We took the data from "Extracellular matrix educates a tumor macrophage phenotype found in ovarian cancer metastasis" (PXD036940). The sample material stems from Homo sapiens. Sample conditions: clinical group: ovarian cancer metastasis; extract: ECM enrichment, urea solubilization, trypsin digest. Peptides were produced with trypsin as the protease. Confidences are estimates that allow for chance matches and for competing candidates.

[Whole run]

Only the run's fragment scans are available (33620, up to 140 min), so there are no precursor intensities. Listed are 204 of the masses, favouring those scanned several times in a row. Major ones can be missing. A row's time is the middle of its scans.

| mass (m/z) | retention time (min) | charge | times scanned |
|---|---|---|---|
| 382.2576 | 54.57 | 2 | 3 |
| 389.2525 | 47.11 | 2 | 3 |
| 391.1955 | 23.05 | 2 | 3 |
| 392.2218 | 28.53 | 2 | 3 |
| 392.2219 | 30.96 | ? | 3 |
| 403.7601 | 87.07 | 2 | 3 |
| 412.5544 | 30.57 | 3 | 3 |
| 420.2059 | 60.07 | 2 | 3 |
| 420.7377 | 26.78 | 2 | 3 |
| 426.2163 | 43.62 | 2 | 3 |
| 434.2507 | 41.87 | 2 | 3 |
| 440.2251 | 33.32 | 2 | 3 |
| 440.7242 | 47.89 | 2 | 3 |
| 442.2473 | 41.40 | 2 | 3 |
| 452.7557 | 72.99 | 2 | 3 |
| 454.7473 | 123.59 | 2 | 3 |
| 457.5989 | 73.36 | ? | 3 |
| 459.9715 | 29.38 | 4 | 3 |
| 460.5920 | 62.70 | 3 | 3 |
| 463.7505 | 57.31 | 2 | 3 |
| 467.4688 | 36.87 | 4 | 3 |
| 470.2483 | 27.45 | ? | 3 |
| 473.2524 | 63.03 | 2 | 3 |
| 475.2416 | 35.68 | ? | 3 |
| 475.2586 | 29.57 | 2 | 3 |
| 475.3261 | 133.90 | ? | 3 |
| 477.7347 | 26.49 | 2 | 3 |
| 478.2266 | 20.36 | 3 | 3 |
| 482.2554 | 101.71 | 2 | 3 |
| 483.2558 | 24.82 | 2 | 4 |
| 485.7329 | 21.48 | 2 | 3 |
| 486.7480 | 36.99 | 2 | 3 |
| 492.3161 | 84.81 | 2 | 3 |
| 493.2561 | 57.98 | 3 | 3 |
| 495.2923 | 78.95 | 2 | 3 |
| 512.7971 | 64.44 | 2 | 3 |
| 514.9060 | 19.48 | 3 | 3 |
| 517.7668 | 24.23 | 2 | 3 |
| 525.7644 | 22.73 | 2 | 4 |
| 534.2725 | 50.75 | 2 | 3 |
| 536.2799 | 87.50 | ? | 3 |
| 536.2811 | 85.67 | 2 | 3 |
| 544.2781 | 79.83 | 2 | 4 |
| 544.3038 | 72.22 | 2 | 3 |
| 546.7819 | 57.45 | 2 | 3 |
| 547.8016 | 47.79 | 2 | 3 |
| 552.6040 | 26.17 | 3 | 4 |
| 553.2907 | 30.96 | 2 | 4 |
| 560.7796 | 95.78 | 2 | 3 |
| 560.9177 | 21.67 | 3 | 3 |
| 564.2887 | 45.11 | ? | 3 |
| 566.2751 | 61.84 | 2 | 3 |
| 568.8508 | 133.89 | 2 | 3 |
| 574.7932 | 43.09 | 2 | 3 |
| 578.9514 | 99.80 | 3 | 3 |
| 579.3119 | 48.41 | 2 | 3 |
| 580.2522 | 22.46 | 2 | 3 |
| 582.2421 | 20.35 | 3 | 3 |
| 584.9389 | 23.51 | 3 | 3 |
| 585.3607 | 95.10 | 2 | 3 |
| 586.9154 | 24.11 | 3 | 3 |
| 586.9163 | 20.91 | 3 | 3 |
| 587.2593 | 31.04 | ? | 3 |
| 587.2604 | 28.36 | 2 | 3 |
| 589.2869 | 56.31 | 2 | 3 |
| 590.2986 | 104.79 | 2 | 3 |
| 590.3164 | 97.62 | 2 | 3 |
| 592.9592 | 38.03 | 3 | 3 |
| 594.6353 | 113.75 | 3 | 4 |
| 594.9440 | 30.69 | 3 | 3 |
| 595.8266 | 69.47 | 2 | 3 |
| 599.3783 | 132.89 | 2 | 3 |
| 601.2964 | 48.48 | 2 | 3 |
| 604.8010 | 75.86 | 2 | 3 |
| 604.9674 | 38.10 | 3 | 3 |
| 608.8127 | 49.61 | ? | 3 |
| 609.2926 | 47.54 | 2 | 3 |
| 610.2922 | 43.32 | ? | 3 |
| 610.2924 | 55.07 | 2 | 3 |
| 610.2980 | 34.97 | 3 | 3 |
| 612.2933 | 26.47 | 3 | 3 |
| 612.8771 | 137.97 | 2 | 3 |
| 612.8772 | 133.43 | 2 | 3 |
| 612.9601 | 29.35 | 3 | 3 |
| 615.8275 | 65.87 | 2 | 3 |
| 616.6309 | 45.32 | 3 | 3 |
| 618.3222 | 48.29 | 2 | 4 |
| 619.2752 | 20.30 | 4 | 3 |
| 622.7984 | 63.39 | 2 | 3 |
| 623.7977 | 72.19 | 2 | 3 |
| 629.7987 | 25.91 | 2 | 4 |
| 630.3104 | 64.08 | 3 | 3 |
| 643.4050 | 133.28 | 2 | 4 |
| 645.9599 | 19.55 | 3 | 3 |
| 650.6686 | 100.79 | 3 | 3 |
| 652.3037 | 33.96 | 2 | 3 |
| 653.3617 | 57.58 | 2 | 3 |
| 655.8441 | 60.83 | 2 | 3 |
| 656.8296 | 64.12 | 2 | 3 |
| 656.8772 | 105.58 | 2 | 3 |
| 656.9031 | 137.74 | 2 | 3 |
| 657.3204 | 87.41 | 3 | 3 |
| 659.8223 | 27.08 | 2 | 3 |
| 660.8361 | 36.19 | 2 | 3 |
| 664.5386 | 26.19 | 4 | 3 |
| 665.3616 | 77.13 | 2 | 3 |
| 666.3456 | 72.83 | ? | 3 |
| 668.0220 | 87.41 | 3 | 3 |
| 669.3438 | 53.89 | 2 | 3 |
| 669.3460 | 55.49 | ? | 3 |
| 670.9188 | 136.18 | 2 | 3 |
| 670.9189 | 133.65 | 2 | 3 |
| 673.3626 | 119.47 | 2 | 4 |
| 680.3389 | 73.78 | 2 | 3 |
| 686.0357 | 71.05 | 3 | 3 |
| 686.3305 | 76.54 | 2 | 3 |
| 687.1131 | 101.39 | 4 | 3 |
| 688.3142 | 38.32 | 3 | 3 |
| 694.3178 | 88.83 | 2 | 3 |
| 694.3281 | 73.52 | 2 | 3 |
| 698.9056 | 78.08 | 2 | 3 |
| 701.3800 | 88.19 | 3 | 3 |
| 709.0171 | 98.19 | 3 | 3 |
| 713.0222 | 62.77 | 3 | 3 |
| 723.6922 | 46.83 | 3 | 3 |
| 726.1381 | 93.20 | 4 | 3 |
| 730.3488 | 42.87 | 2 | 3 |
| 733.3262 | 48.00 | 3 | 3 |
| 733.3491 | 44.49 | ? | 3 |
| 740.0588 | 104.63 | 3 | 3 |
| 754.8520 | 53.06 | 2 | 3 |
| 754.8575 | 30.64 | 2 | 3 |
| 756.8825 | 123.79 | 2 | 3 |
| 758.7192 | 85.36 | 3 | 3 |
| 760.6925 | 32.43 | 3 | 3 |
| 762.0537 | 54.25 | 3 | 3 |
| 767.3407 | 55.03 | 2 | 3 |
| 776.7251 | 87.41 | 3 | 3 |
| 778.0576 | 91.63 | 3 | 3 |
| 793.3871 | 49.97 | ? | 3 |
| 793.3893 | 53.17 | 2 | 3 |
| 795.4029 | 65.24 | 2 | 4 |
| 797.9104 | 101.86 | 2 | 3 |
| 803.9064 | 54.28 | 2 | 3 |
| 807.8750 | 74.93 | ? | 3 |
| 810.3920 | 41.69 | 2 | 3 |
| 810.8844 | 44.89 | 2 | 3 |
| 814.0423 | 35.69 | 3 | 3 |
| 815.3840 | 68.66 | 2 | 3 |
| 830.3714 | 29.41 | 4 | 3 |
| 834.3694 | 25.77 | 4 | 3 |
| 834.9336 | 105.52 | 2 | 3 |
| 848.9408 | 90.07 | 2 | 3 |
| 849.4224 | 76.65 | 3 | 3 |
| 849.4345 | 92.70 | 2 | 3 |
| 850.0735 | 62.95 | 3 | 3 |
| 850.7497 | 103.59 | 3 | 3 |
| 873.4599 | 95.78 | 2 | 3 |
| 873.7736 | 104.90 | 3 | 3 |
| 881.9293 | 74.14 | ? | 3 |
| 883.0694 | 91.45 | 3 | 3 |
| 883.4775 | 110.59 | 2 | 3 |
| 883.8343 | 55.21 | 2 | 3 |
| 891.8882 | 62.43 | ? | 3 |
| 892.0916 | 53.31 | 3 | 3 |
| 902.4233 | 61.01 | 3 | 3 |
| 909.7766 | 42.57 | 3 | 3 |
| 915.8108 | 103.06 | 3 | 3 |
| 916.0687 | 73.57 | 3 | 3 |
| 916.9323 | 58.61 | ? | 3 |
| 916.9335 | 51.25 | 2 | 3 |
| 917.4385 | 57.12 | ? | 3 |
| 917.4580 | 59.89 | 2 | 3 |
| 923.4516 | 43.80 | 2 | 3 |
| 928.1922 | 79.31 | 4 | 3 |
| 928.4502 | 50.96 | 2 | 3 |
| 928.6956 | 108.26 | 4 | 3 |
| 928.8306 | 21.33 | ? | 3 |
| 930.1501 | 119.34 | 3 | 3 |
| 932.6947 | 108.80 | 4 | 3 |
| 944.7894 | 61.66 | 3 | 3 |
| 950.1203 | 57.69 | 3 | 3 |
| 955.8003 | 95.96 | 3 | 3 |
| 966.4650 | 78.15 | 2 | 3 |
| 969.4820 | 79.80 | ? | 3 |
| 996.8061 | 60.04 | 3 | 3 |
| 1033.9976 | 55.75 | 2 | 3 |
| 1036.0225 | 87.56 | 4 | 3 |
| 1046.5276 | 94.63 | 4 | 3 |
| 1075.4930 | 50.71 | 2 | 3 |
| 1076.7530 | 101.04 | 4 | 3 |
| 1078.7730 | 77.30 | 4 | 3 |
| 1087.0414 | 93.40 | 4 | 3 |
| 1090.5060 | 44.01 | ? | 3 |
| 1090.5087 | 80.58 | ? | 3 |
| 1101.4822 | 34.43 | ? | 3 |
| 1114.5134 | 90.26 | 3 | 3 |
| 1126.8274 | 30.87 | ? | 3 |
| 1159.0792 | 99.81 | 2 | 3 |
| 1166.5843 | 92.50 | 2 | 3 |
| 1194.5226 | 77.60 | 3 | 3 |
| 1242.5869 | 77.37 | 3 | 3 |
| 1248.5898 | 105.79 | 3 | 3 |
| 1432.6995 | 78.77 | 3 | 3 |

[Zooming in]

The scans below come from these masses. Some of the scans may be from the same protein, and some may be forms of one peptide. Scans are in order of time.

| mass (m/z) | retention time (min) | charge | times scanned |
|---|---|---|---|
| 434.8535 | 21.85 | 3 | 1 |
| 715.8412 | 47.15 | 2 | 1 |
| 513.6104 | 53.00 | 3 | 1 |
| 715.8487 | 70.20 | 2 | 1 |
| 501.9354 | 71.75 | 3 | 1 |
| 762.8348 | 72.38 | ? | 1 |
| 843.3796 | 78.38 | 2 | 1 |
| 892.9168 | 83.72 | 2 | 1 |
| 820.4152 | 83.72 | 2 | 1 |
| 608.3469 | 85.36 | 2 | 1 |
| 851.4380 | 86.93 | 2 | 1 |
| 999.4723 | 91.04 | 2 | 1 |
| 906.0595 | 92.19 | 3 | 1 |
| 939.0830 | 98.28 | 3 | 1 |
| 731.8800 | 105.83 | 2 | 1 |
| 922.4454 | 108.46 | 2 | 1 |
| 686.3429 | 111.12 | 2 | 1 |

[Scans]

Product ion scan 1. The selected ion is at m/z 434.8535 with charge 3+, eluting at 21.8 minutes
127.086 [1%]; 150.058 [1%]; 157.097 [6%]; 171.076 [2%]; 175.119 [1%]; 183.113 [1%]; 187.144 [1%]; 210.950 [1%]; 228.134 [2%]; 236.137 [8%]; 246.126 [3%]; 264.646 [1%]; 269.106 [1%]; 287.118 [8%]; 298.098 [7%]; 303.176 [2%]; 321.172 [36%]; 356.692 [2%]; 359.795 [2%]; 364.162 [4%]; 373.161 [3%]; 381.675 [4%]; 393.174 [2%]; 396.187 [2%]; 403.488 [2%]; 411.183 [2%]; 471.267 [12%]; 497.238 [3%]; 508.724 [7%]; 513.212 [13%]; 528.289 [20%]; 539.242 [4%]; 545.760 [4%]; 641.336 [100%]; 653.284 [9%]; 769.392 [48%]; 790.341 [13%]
What it could be:
#1 HC(cam)LQNHPEHM (confidence 99%)
Source protein: Glycerol-3-phosphate dehydrogenase [NAD(+)], cytoplasmic (GPD1, P21695)
Fragment assignments: 150.06 y1, 269.11 y2-H2O, 287.12 y2, 298.10 b2, 393.17 b3-H2O, 411.18 b3, 508.72 b8^2, 513.21 y4, 539.24 b4, 653.28 b5, 790.34 b6

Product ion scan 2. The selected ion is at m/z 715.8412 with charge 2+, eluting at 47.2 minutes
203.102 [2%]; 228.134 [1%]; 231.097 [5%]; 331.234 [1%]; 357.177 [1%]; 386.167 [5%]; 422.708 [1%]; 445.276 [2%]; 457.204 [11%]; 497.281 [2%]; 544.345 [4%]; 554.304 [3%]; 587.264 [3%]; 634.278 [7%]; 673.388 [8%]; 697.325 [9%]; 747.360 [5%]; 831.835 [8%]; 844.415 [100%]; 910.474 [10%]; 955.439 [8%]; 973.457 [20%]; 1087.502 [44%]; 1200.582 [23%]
What it could be:
#1 TELNEPLSNEER (confidence 99%)
Source protein: 14-3-3 protein gamma (YWHAG, P61981)
Fragment assignments: 203.10 a2, 228.13 internal LN, 231.10 b2, 357.18 internal ELN, 422.71 y7^2, 587.26 b5, 634.28 y5, 747.36 y6, 844.42 y7, 955.44 y8-H2O, 973.46 y8, 1087.50 y9, 1200.58 y10

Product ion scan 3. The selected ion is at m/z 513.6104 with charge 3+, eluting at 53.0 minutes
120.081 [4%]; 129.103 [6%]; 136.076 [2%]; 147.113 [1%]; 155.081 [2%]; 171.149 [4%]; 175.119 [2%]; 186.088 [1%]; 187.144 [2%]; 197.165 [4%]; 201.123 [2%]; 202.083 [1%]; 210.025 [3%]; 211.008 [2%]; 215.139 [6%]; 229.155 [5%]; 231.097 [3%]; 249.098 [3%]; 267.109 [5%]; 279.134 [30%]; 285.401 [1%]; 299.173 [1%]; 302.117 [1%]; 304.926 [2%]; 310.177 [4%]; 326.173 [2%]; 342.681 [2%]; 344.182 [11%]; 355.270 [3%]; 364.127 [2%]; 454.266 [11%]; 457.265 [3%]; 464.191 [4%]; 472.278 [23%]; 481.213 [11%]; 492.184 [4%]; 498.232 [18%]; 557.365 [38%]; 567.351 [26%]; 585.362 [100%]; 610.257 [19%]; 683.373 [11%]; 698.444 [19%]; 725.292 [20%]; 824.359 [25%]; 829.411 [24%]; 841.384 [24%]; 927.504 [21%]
What it could be:
#1 KLTEIINTQHENV (confidence 90%)
Source protein: Glycerol-3-phosphate dehydrogenase [NAD(+)], cytoplasmic (GPD1, P21695)
Fragment assignments: 187.14 internal LT-CO, 215.14 internal LT, 231.10 internal TE, 249.10 internal HE-H2O, 267.11 internal HE, 326.17 internal LTE-H2O, 344.18 internal LTE, 454.27 b4-H2O, 457.27 internal LTEI, 472.28 b4, 481.21 internal NTQH, 498.23 y4, 557.37 a5, 567.35 b5-H2O, 585.36 b5, 698.44 b6, 824.36 y7-NH3, 841.38 y7

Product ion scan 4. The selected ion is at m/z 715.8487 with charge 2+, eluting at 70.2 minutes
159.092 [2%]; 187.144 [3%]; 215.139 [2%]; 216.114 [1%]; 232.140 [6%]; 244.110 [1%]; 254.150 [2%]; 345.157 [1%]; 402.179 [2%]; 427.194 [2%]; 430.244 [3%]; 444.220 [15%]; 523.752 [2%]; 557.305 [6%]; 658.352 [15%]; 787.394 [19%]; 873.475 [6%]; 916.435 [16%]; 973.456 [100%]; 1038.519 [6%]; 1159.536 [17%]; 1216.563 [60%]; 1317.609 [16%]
What it could be:
#1 ITGWGEETLPDGR (confidence 99%)
Source protein: Tubulointerstitial nephritis antigen-like (TINAGL1, Q9GZM7)
Fragment assignments: 159.09 imm. W, 187.14 a2, 215.14 b2, 216.11 internal GW-CO, 232.14 y2, 244.11 internal GW, 254.15 b3-H2O, 345.16 internal TGW, 402.18 internal TGWG, 427.19 y4-NH3, 444.22 y4, 557.31 y5, 658.35 y6, 787.39 y7, 916.44 y8, 973.46 y9, 1159.54 y10, 1216.56 y11, 1317.61 y12

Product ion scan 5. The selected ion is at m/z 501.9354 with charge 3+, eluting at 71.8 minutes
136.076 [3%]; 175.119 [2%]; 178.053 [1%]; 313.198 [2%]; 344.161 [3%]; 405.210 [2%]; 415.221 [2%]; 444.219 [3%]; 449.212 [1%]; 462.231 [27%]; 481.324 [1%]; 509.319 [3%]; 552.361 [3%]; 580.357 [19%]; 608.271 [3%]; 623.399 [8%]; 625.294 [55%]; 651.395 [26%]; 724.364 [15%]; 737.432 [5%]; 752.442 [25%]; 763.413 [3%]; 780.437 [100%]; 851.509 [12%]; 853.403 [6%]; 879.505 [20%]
What it could be:
#1 (carb)-LRPVAAEVYGTER (confidence 80%)
Source protein: Lactotransferrin (LTF, P02788), if the peptide is right
Fragment assignments: 136.08 imm. Y, 175.12 y1, 313.20 b2, 405.21 y3, 444.22 y4-H2O, 462.23 y4, 481.32 a4, 509.32 b4, 552.36 a5, 580.36 b5, 608.27 y5-NH3, 623.40 a6, 625.29 y5, 651.40 b6, 724.36 y6, 752.44 a7, 763.41 b7-NH3, 780.44 b7, 851.51 a8, 853.40 y7, 879.51 b8

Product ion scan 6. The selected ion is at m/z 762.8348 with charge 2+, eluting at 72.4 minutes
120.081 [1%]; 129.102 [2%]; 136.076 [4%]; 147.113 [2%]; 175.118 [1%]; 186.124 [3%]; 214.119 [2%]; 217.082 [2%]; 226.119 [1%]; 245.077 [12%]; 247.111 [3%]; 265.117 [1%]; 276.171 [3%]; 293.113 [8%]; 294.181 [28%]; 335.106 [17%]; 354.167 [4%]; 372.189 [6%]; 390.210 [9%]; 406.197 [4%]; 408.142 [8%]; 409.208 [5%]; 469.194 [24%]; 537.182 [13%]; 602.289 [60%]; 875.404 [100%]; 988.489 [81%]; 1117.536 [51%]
What it could be:
#1 DEYELLC(cam)PDNTR (confidence 99%)
Source protein: Lactotransferrin (LTF, P02788)
Fragment assignments: 136.08 imm. Y, 175.12 y1, 217.08 a2, 245.08 b2, 265.12 internal EY-CO, 276.17 y2, 293.11 internal EY, 390.21 y3, 406.20 internal YEL, 408.14 b3, 537.18 b4, 602.29 y5, 875.40 y7, 988.49 y8, 1117.54 y9

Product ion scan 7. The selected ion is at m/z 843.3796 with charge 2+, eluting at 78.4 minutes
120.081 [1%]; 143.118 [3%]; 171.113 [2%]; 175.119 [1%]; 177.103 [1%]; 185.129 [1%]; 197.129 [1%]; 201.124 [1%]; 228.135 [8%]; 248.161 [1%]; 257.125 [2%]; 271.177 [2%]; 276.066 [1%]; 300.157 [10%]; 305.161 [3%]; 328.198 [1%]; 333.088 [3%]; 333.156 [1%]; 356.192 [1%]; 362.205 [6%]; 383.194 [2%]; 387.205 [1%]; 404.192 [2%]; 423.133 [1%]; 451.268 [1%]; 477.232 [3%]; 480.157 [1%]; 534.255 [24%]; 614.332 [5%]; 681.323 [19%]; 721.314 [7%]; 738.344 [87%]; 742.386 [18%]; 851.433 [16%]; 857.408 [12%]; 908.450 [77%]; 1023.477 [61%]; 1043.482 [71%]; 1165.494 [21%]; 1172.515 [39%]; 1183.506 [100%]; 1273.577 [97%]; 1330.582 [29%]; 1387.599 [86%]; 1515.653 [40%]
What it could be:
#1 AVGAGFC(cam)DGLGFGDNTK (confidence 99%)
Source protein: Glycerol-3-phosphate dehydrogenase [NAD(+)], cytoplasmic (GPD1, P21695)
Fragment assignments: 120.08 imm. F, 143.12 a2, 171.11 b2, 228.14 b3, 248.16 y2, 276.07 internal C(cam)D, 328.20 a5, 333.09 internal C(cam)DG, 333.16 internal GAGF, 356.19 b5, 362.21 y3, 423.13 internal FC(cam)D, 477.23 y4, 480.16 internal GFC(cam)D, 534.26 y5, 681.32 y6, 721.31 y7-NH3, 738.34 y7, 851.43 y8, 908.45 y9, 1023.48 y10, 1165.49 y11-H2O, 1183.51 y11, 1330.58 y12, 1387.60 y13, 1515.65 y15

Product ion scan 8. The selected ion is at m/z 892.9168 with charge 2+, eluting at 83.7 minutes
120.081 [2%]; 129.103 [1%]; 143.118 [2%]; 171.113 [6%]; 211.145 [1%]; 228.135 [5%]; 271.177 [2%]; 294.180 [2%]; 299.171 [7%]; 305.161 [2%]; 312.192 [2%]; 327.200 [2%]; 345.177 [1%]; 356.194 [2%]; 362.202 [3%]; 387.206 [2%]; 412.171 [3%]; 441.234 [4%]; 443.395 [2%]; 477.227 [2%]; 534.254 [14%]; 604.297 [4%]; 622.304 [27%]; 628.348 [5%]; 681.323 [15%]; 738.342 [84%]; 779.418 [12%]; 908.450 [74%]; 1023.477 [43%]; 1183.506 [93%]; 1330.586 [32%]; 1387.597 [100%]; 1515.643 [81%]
Relative to scan 7, the neutral mass is about 99.07 Da heavier. Recurring here: scan 7's y6, y7, y9, y10, y11, y12, y13 and y15. Moved by the same mass: scan 7's b3 to 327.20 (b4 here).
What it could be:
#1 VAVGAGFC(cam)DGLGFGDNTK (confidence 99%)
Source protein: Glycerol-3-phosphate dehydrogenase [NAD(+)], cytoplasmic (GPD1, P21695)
Fragment assignments: 120.08 imm. F, 129.10 y1-H2O, 143.12 a2, 171.11 b2, 228.14 internal AVG, 299.17 internal AVGA, 327.20 b4, 345.18 y3-NH3, 362.20 y3, 477.23 y4, 534.25 y5, 681.32 y6, 738.34 y7, 908.45 y9, 1023.48 y10, 1183.51 y11, 1330.59 y12, 1387.60 y13, 1515.64 y15

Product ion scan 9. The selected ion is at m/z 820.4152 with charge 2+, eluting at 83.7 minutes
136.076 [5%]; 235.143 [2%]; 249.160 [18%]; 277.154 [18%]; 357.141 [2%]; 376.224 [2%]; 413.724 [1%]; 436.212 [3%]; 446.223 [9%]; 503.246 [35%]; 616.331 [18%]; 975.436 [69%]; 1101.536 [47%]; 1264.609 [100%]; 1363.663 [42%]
What it could be:
#1 YLVYDQELLGPSDK (confidence 90%)
Source protein: MICOS complex subunit MIC13 (MICOS13, Q5XKP0)
Fragment assignments: 136.08 imm. Y, 249.16 a2, 277.15 b2, 357.14 internal GPSD, 376.22 b3, 446.22 y4, 503.25 y5, 616.33 y6, 1101.54 y10, 1264.61 y11, 1363.66 y12

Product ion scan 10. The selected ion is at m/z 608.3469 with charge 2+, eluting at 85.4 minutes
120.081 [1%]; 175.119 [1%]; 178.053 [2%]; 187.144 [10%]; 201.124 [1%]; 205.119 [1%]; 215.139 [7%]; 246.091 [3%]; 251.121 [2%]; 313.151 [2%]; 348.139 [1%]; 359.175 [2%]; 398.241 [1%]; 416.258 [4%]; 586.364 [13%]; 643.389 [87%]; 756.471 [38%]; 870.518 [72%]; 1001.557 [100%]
What it could be:
#1 TLMNLGGLAVAR (confidence 99%)
Source protein: Transgelin-2 (TAGLN2, P37802)
Fragment assignments: 175.12 y1, 187.14 a2, 215.14 b2, 246.09 internal MN, 359.18 internal LMN, 416.26 y4, 586.36 y6, 643.39 y7, 756.47 y8, 870.52 y9, 1001.56 y10

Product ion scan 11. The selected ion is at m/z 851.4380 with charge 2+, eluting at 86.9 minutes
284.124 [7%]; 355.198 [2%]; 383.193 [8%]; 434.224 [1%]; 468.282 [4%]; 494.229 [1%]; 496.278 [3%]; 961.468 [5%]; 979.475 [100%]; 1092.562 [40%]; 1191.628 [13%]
What it could be:
#1 LNPGEVLPTAFEASEK (confidence 90%)
Source protein: Tubulointerstitial nephritis antigen-like (TINAGL1, Q9GZM7)
Fragment assignments: 284.12 internal PGE, 383.19 internal PGEV, 434.22 y4, 494.23 b5-NH3, 496.28 internal PGEVL, 961.47 y9-H2O, 979.48 y9, 1092.56 y10, 1191.63 y11

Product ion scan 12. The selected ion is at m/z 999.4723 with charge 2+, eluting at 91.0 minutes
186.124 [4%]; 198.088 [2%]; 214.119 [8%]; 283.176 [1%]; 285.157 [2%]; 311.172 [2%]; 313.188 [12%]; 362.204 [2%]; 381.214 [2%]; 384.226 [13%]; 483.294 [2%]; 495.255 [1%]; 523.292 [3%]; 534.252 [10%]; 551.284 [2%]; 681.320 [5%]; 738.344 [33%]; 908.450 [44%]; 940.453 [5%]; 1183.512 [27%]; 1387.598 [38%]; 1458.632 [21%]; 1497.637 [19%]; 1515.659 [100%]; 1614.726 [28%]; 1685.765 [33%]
Relative to scan 8, this peptide measures about 213.11 Da heavier. Recurring here: scan 8's y3, y5, y6, y7, y9, y11, y13 and y15. Moved by the same mass: scan 8's b2 to 384.23 (b4 here).
What it could be:
#1 NVVAVGAGFC(cam)DGLGFGDNTK (confidence 99%)
Source protein: Glycerol-3-phosphate dehydrogenase [NAD(+)], cytoplasmic (GPD1, P21695)
Fragment assignments: 186.12 a2, 214.12 b2, 285.16 internal VGAG, 313.19 b3, 362.20 y3, 384.23 b4, 483.29 b5, 523.29 b6-NH3, 534.25 y5, 681.32 y6, 738.34 y7, 908.45 y9, 1183.51 y11, 1387.60 y13, 1458.63 y14, 1497.64 y15-H2O, 1515.66 y15, 1614.73 y16, 1685.77 y17

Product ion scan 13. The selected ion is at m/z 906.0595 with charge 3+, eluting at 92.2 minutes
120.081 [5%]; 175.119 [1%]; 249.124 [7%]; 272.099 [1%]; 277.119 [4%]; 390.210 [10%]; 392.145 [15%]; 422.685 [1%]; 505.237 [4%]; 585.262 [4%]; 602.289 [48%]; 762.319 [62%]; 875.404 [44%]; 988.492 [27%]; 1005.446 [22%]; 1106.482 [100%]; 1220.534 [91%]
Relative to scan 6, the neutral mass is about 1191.50 Da heavier. The peaks in common include that scan's y1, y3, y5, y7 and y8.
What it could be:
#1 FEDLSDEAERDEYELLC(cam)PDNTR (confidence 99%)
Source protein: Lactotransferrin (LTF, P02788)
Fragment assignments: 120.08 imm. F, 175.12 y1, 249.12 a2, 277.12 b2, 390.21 y3, 392.15 b3, 505.24 b4, 585.26 y5-NH3, 602.29 y5, 762.32 y6, 875.40 y7, 988.49 y8, 1005.45 y16^2, 1106.48 b18^2, 1220.53 y20^2

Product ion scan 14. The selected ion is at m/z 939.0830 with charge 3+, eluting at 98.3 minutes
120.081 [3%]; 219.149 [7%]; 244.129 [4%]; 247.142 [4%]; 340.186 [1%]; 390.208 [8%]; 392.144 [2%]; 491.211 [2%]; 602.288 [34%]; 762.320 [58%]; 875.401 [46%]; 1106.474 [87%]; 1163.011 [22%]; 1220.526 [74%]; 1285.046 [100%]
Against scan 13, the neutral mass is about 99.07 Da heavier. The peaks in common include scan 13's y3, y5, y6, y7 and y20^2. Moved by the same mass: that scan's b3 to 491.21 (b4 here).
What it could be:
#1 VFEDLSDEAERDEYELLC(cam)PDNTR (confidence 90%)
Source protein: Lactotransferrin (LTF, P02788)
Fragment assignments: 120.08 imm. F, 219.15 a2, 247.14 b2, 390.21 y3, 392.14 internal FED, 491.21 b4, 602.29 y5, 762.32 y6, 875.40 y7, 1106.47 y18^2, 1163.01 y19^2, 1220.53 y20^2, 1285.05 y21^2

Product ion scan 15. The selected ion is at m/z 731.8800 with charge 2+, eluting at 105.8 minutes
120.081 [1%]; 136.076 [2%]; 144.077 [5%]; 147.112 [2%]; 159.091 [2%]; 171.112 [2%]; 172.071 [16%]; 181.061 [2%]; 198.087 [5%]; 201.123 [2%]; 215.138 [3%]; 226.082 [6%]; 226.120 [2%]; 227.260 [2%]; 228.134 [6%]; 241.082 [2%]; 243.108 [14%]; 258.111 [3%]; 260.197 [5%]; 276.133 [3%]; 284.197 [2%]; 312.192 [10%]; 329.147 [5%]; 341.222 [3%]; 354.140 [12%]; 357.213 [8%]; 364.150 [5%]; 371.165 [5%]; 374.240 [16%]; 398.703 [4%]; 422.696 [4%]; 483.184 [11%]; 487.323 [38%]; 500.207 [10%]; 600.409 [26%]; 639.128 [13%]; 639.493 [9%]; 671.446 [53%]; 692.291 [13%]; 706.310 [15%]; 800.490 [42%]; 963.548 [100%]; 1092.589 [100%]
What it could be:
#1 (carb)-QAQEYEALLNIK (confidence 85%)
Source protein: Keratin, type I cytoskeletal 18 (KRT18, P05783) (or a close relative)
Fragment assignments: 136.08 imm. Y, 144.08 a1, 147.11 y1, 172.07 b1, 226.08 b2-NH3, 228.13 internal LN, 243.11 b2, 260.20 y2, 329.15 internal AQE, 354.14 b3-NH3, 357.21 y3-NH3, 364.15 internal YEA, 371.17 b3, 374.24 y3, 483.18 b4-NH3, 487.32 y4, 500.21 b4, 600.41 y5, 671.45 y6, 800.49 y7, 963.55 y8, 1092.59 y9

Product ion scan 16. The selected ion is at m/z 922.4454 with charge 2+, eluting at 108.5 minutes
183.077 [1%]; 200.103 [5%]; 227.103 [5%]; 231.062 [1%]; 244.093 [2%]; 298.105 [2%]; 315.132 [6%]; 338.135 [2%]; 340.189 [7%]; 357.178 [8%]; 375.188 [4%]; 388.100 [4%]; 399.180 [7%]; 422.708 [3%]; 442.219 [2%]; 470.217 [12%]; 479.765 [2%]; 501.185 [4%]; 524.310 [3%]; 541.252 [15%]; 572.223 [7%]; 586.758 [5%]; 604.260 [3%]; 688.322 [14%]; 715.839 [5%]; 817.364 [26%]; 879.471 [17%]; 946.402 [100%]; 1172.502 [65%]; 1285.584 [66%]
What it could be:
#1 GGHFAAFEEPELLAQDI (confidence 99%)
Source protein: Epoxide hydrolase 1 (EPHX1, P07099)
Fragment assignments: 200.10 internal AQ, 227.10 internal EP, 244.09 internal QD, 315.13 internal AQD, 340.19 internal PEL, 357.18 y3-H2O, 375.19 y3, 399.18 b4, 442.22 a5, 470.22 b5, 524.31 internal PELLA, 541.25 b6, 586.76 b11^2, 688.32 b7, 817.36 b8, 946.40 b9, 1172.50 b11, 1285.58 b12

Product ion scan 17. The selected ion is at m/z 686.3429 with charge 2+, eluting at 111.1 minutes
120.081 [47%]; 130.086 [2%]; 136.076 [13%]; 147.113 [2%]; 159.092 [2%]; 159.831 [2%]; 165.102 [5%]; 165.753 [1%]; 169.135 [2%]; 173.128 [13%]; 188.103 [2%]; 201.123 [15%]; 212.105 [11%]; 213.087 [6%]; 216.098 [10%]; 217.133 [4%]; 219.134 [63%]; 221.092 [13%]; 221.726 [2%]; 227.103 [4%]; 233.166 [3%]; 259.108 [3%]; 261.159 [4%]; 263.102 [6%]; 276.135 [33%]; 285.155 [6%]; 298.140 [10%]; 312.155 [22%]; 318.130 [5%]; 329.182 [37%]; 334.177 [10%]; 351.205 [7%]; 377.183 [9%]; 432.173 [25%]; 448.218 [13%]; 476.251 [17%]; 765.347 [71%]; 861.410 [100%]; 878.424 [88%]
What it could be:
#1 YGINTTDIFQTV (confidence 99%)
Source protein: Transgelin-2 (TAGLN2, P37802)
Fragment assignments: 120.08 imm. F, 136.08 imm. Y, 188.10 internal NT-CO, 201.12 y2-H2O, 216.10 internal NT, 219.13 y2, 221.09 b2, 233.17 internal IF-CO, 261.16 internal IF, 276.14 internal FQ, 285.16 internal GIN, 318.13 internal TTD, 329.18 y3-H2O, 334.18 b3, 377.18 internal FQT, 432.17 internal NTTD, 448.22 b4, 476.25 y4-H2O, 765.35 b7, 878.42 b8

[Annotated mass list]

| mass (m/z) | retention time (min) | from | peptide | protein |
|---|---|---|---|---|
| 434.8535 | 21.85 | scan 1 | HC(cam)LQNHPEHM | GPD1 |
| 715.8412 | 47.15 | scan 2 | TELNEPLSNEER | YWHAG |
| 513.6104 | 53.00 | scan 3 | KLTEIINTQHENV | GPD1 |
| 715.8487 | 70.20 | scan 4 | ITGWGEETLPDGR | TINAGL1 |
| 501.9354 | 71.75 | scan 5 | (carb)-LRPVAAEVYGTER (uncertain) | LTF, if the peptide is right |
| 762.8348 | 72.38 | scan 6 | DEYELLC(cam)PDNTR | LTF |
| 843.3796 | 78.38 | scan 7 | AVGAGFC(cam)DGLGFGDNTK | GPD1 |
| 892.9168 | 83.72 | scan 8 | VAVGAGFC(cam)DGLGFGDNTK | GPD1 |
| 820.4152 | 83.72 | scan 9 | YLVYDQELLGPSDK | MICOS13 |
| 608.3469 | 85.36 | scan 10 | TLMNLGGLAVAR | TAGLN2 |
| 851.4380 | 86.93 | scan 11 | LNPGEVLPTAFEASEK | TINAGL1 |
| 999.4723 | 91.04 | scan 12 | NVVAVGAGFC(cam)DGLGFGDNTK | GPD1 |
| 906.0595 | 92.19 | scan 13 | FEDLSDEAERDEYELLC(cam)PDNTR | LTF |
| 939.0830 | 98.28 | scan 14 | VFEDLSDEAERDEYELLC(cam)PDNTR | LTF |
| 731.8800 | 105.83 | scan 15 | (carb)-QAQEYEALLNIK | KRT18 (or a close relative) |
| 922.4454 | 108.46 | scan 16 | GGHFAAFEEPELLAQDI | EPHX1 |
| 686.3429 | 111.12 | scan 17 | YGINTTDIFQTV | TAGLN2 |

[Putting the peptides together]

- Scans 1, 3, 7, 8 and 12: 5 peptides of Glycerol-3-phosphate dehydrogenase [NAD(+)], cytoplasmic (GPD1, P21695). These scans cover residues 49-61, 205-224 and 340-349 of its 349 residues.
- Scans 4 and 11: 2 peptides of Tubulointerstitial nephritis antigen-like (TINAGL1, Q9GZM7). These scans cover residues 197-212 and 404-416 of its 467 residues.
- Scans 6, 13 and 14: 3 peptides of Lactotransferrin (LTF, P02788). These scans cover residues 233-255 of its 710 residues. Scan 5 may belong here too.
- Scans 10 and 17: 2 peptides of Transgelin-2 (TAGLN2, P37802). These scans cover residues 103-114 and 128-139 of its 199 residues.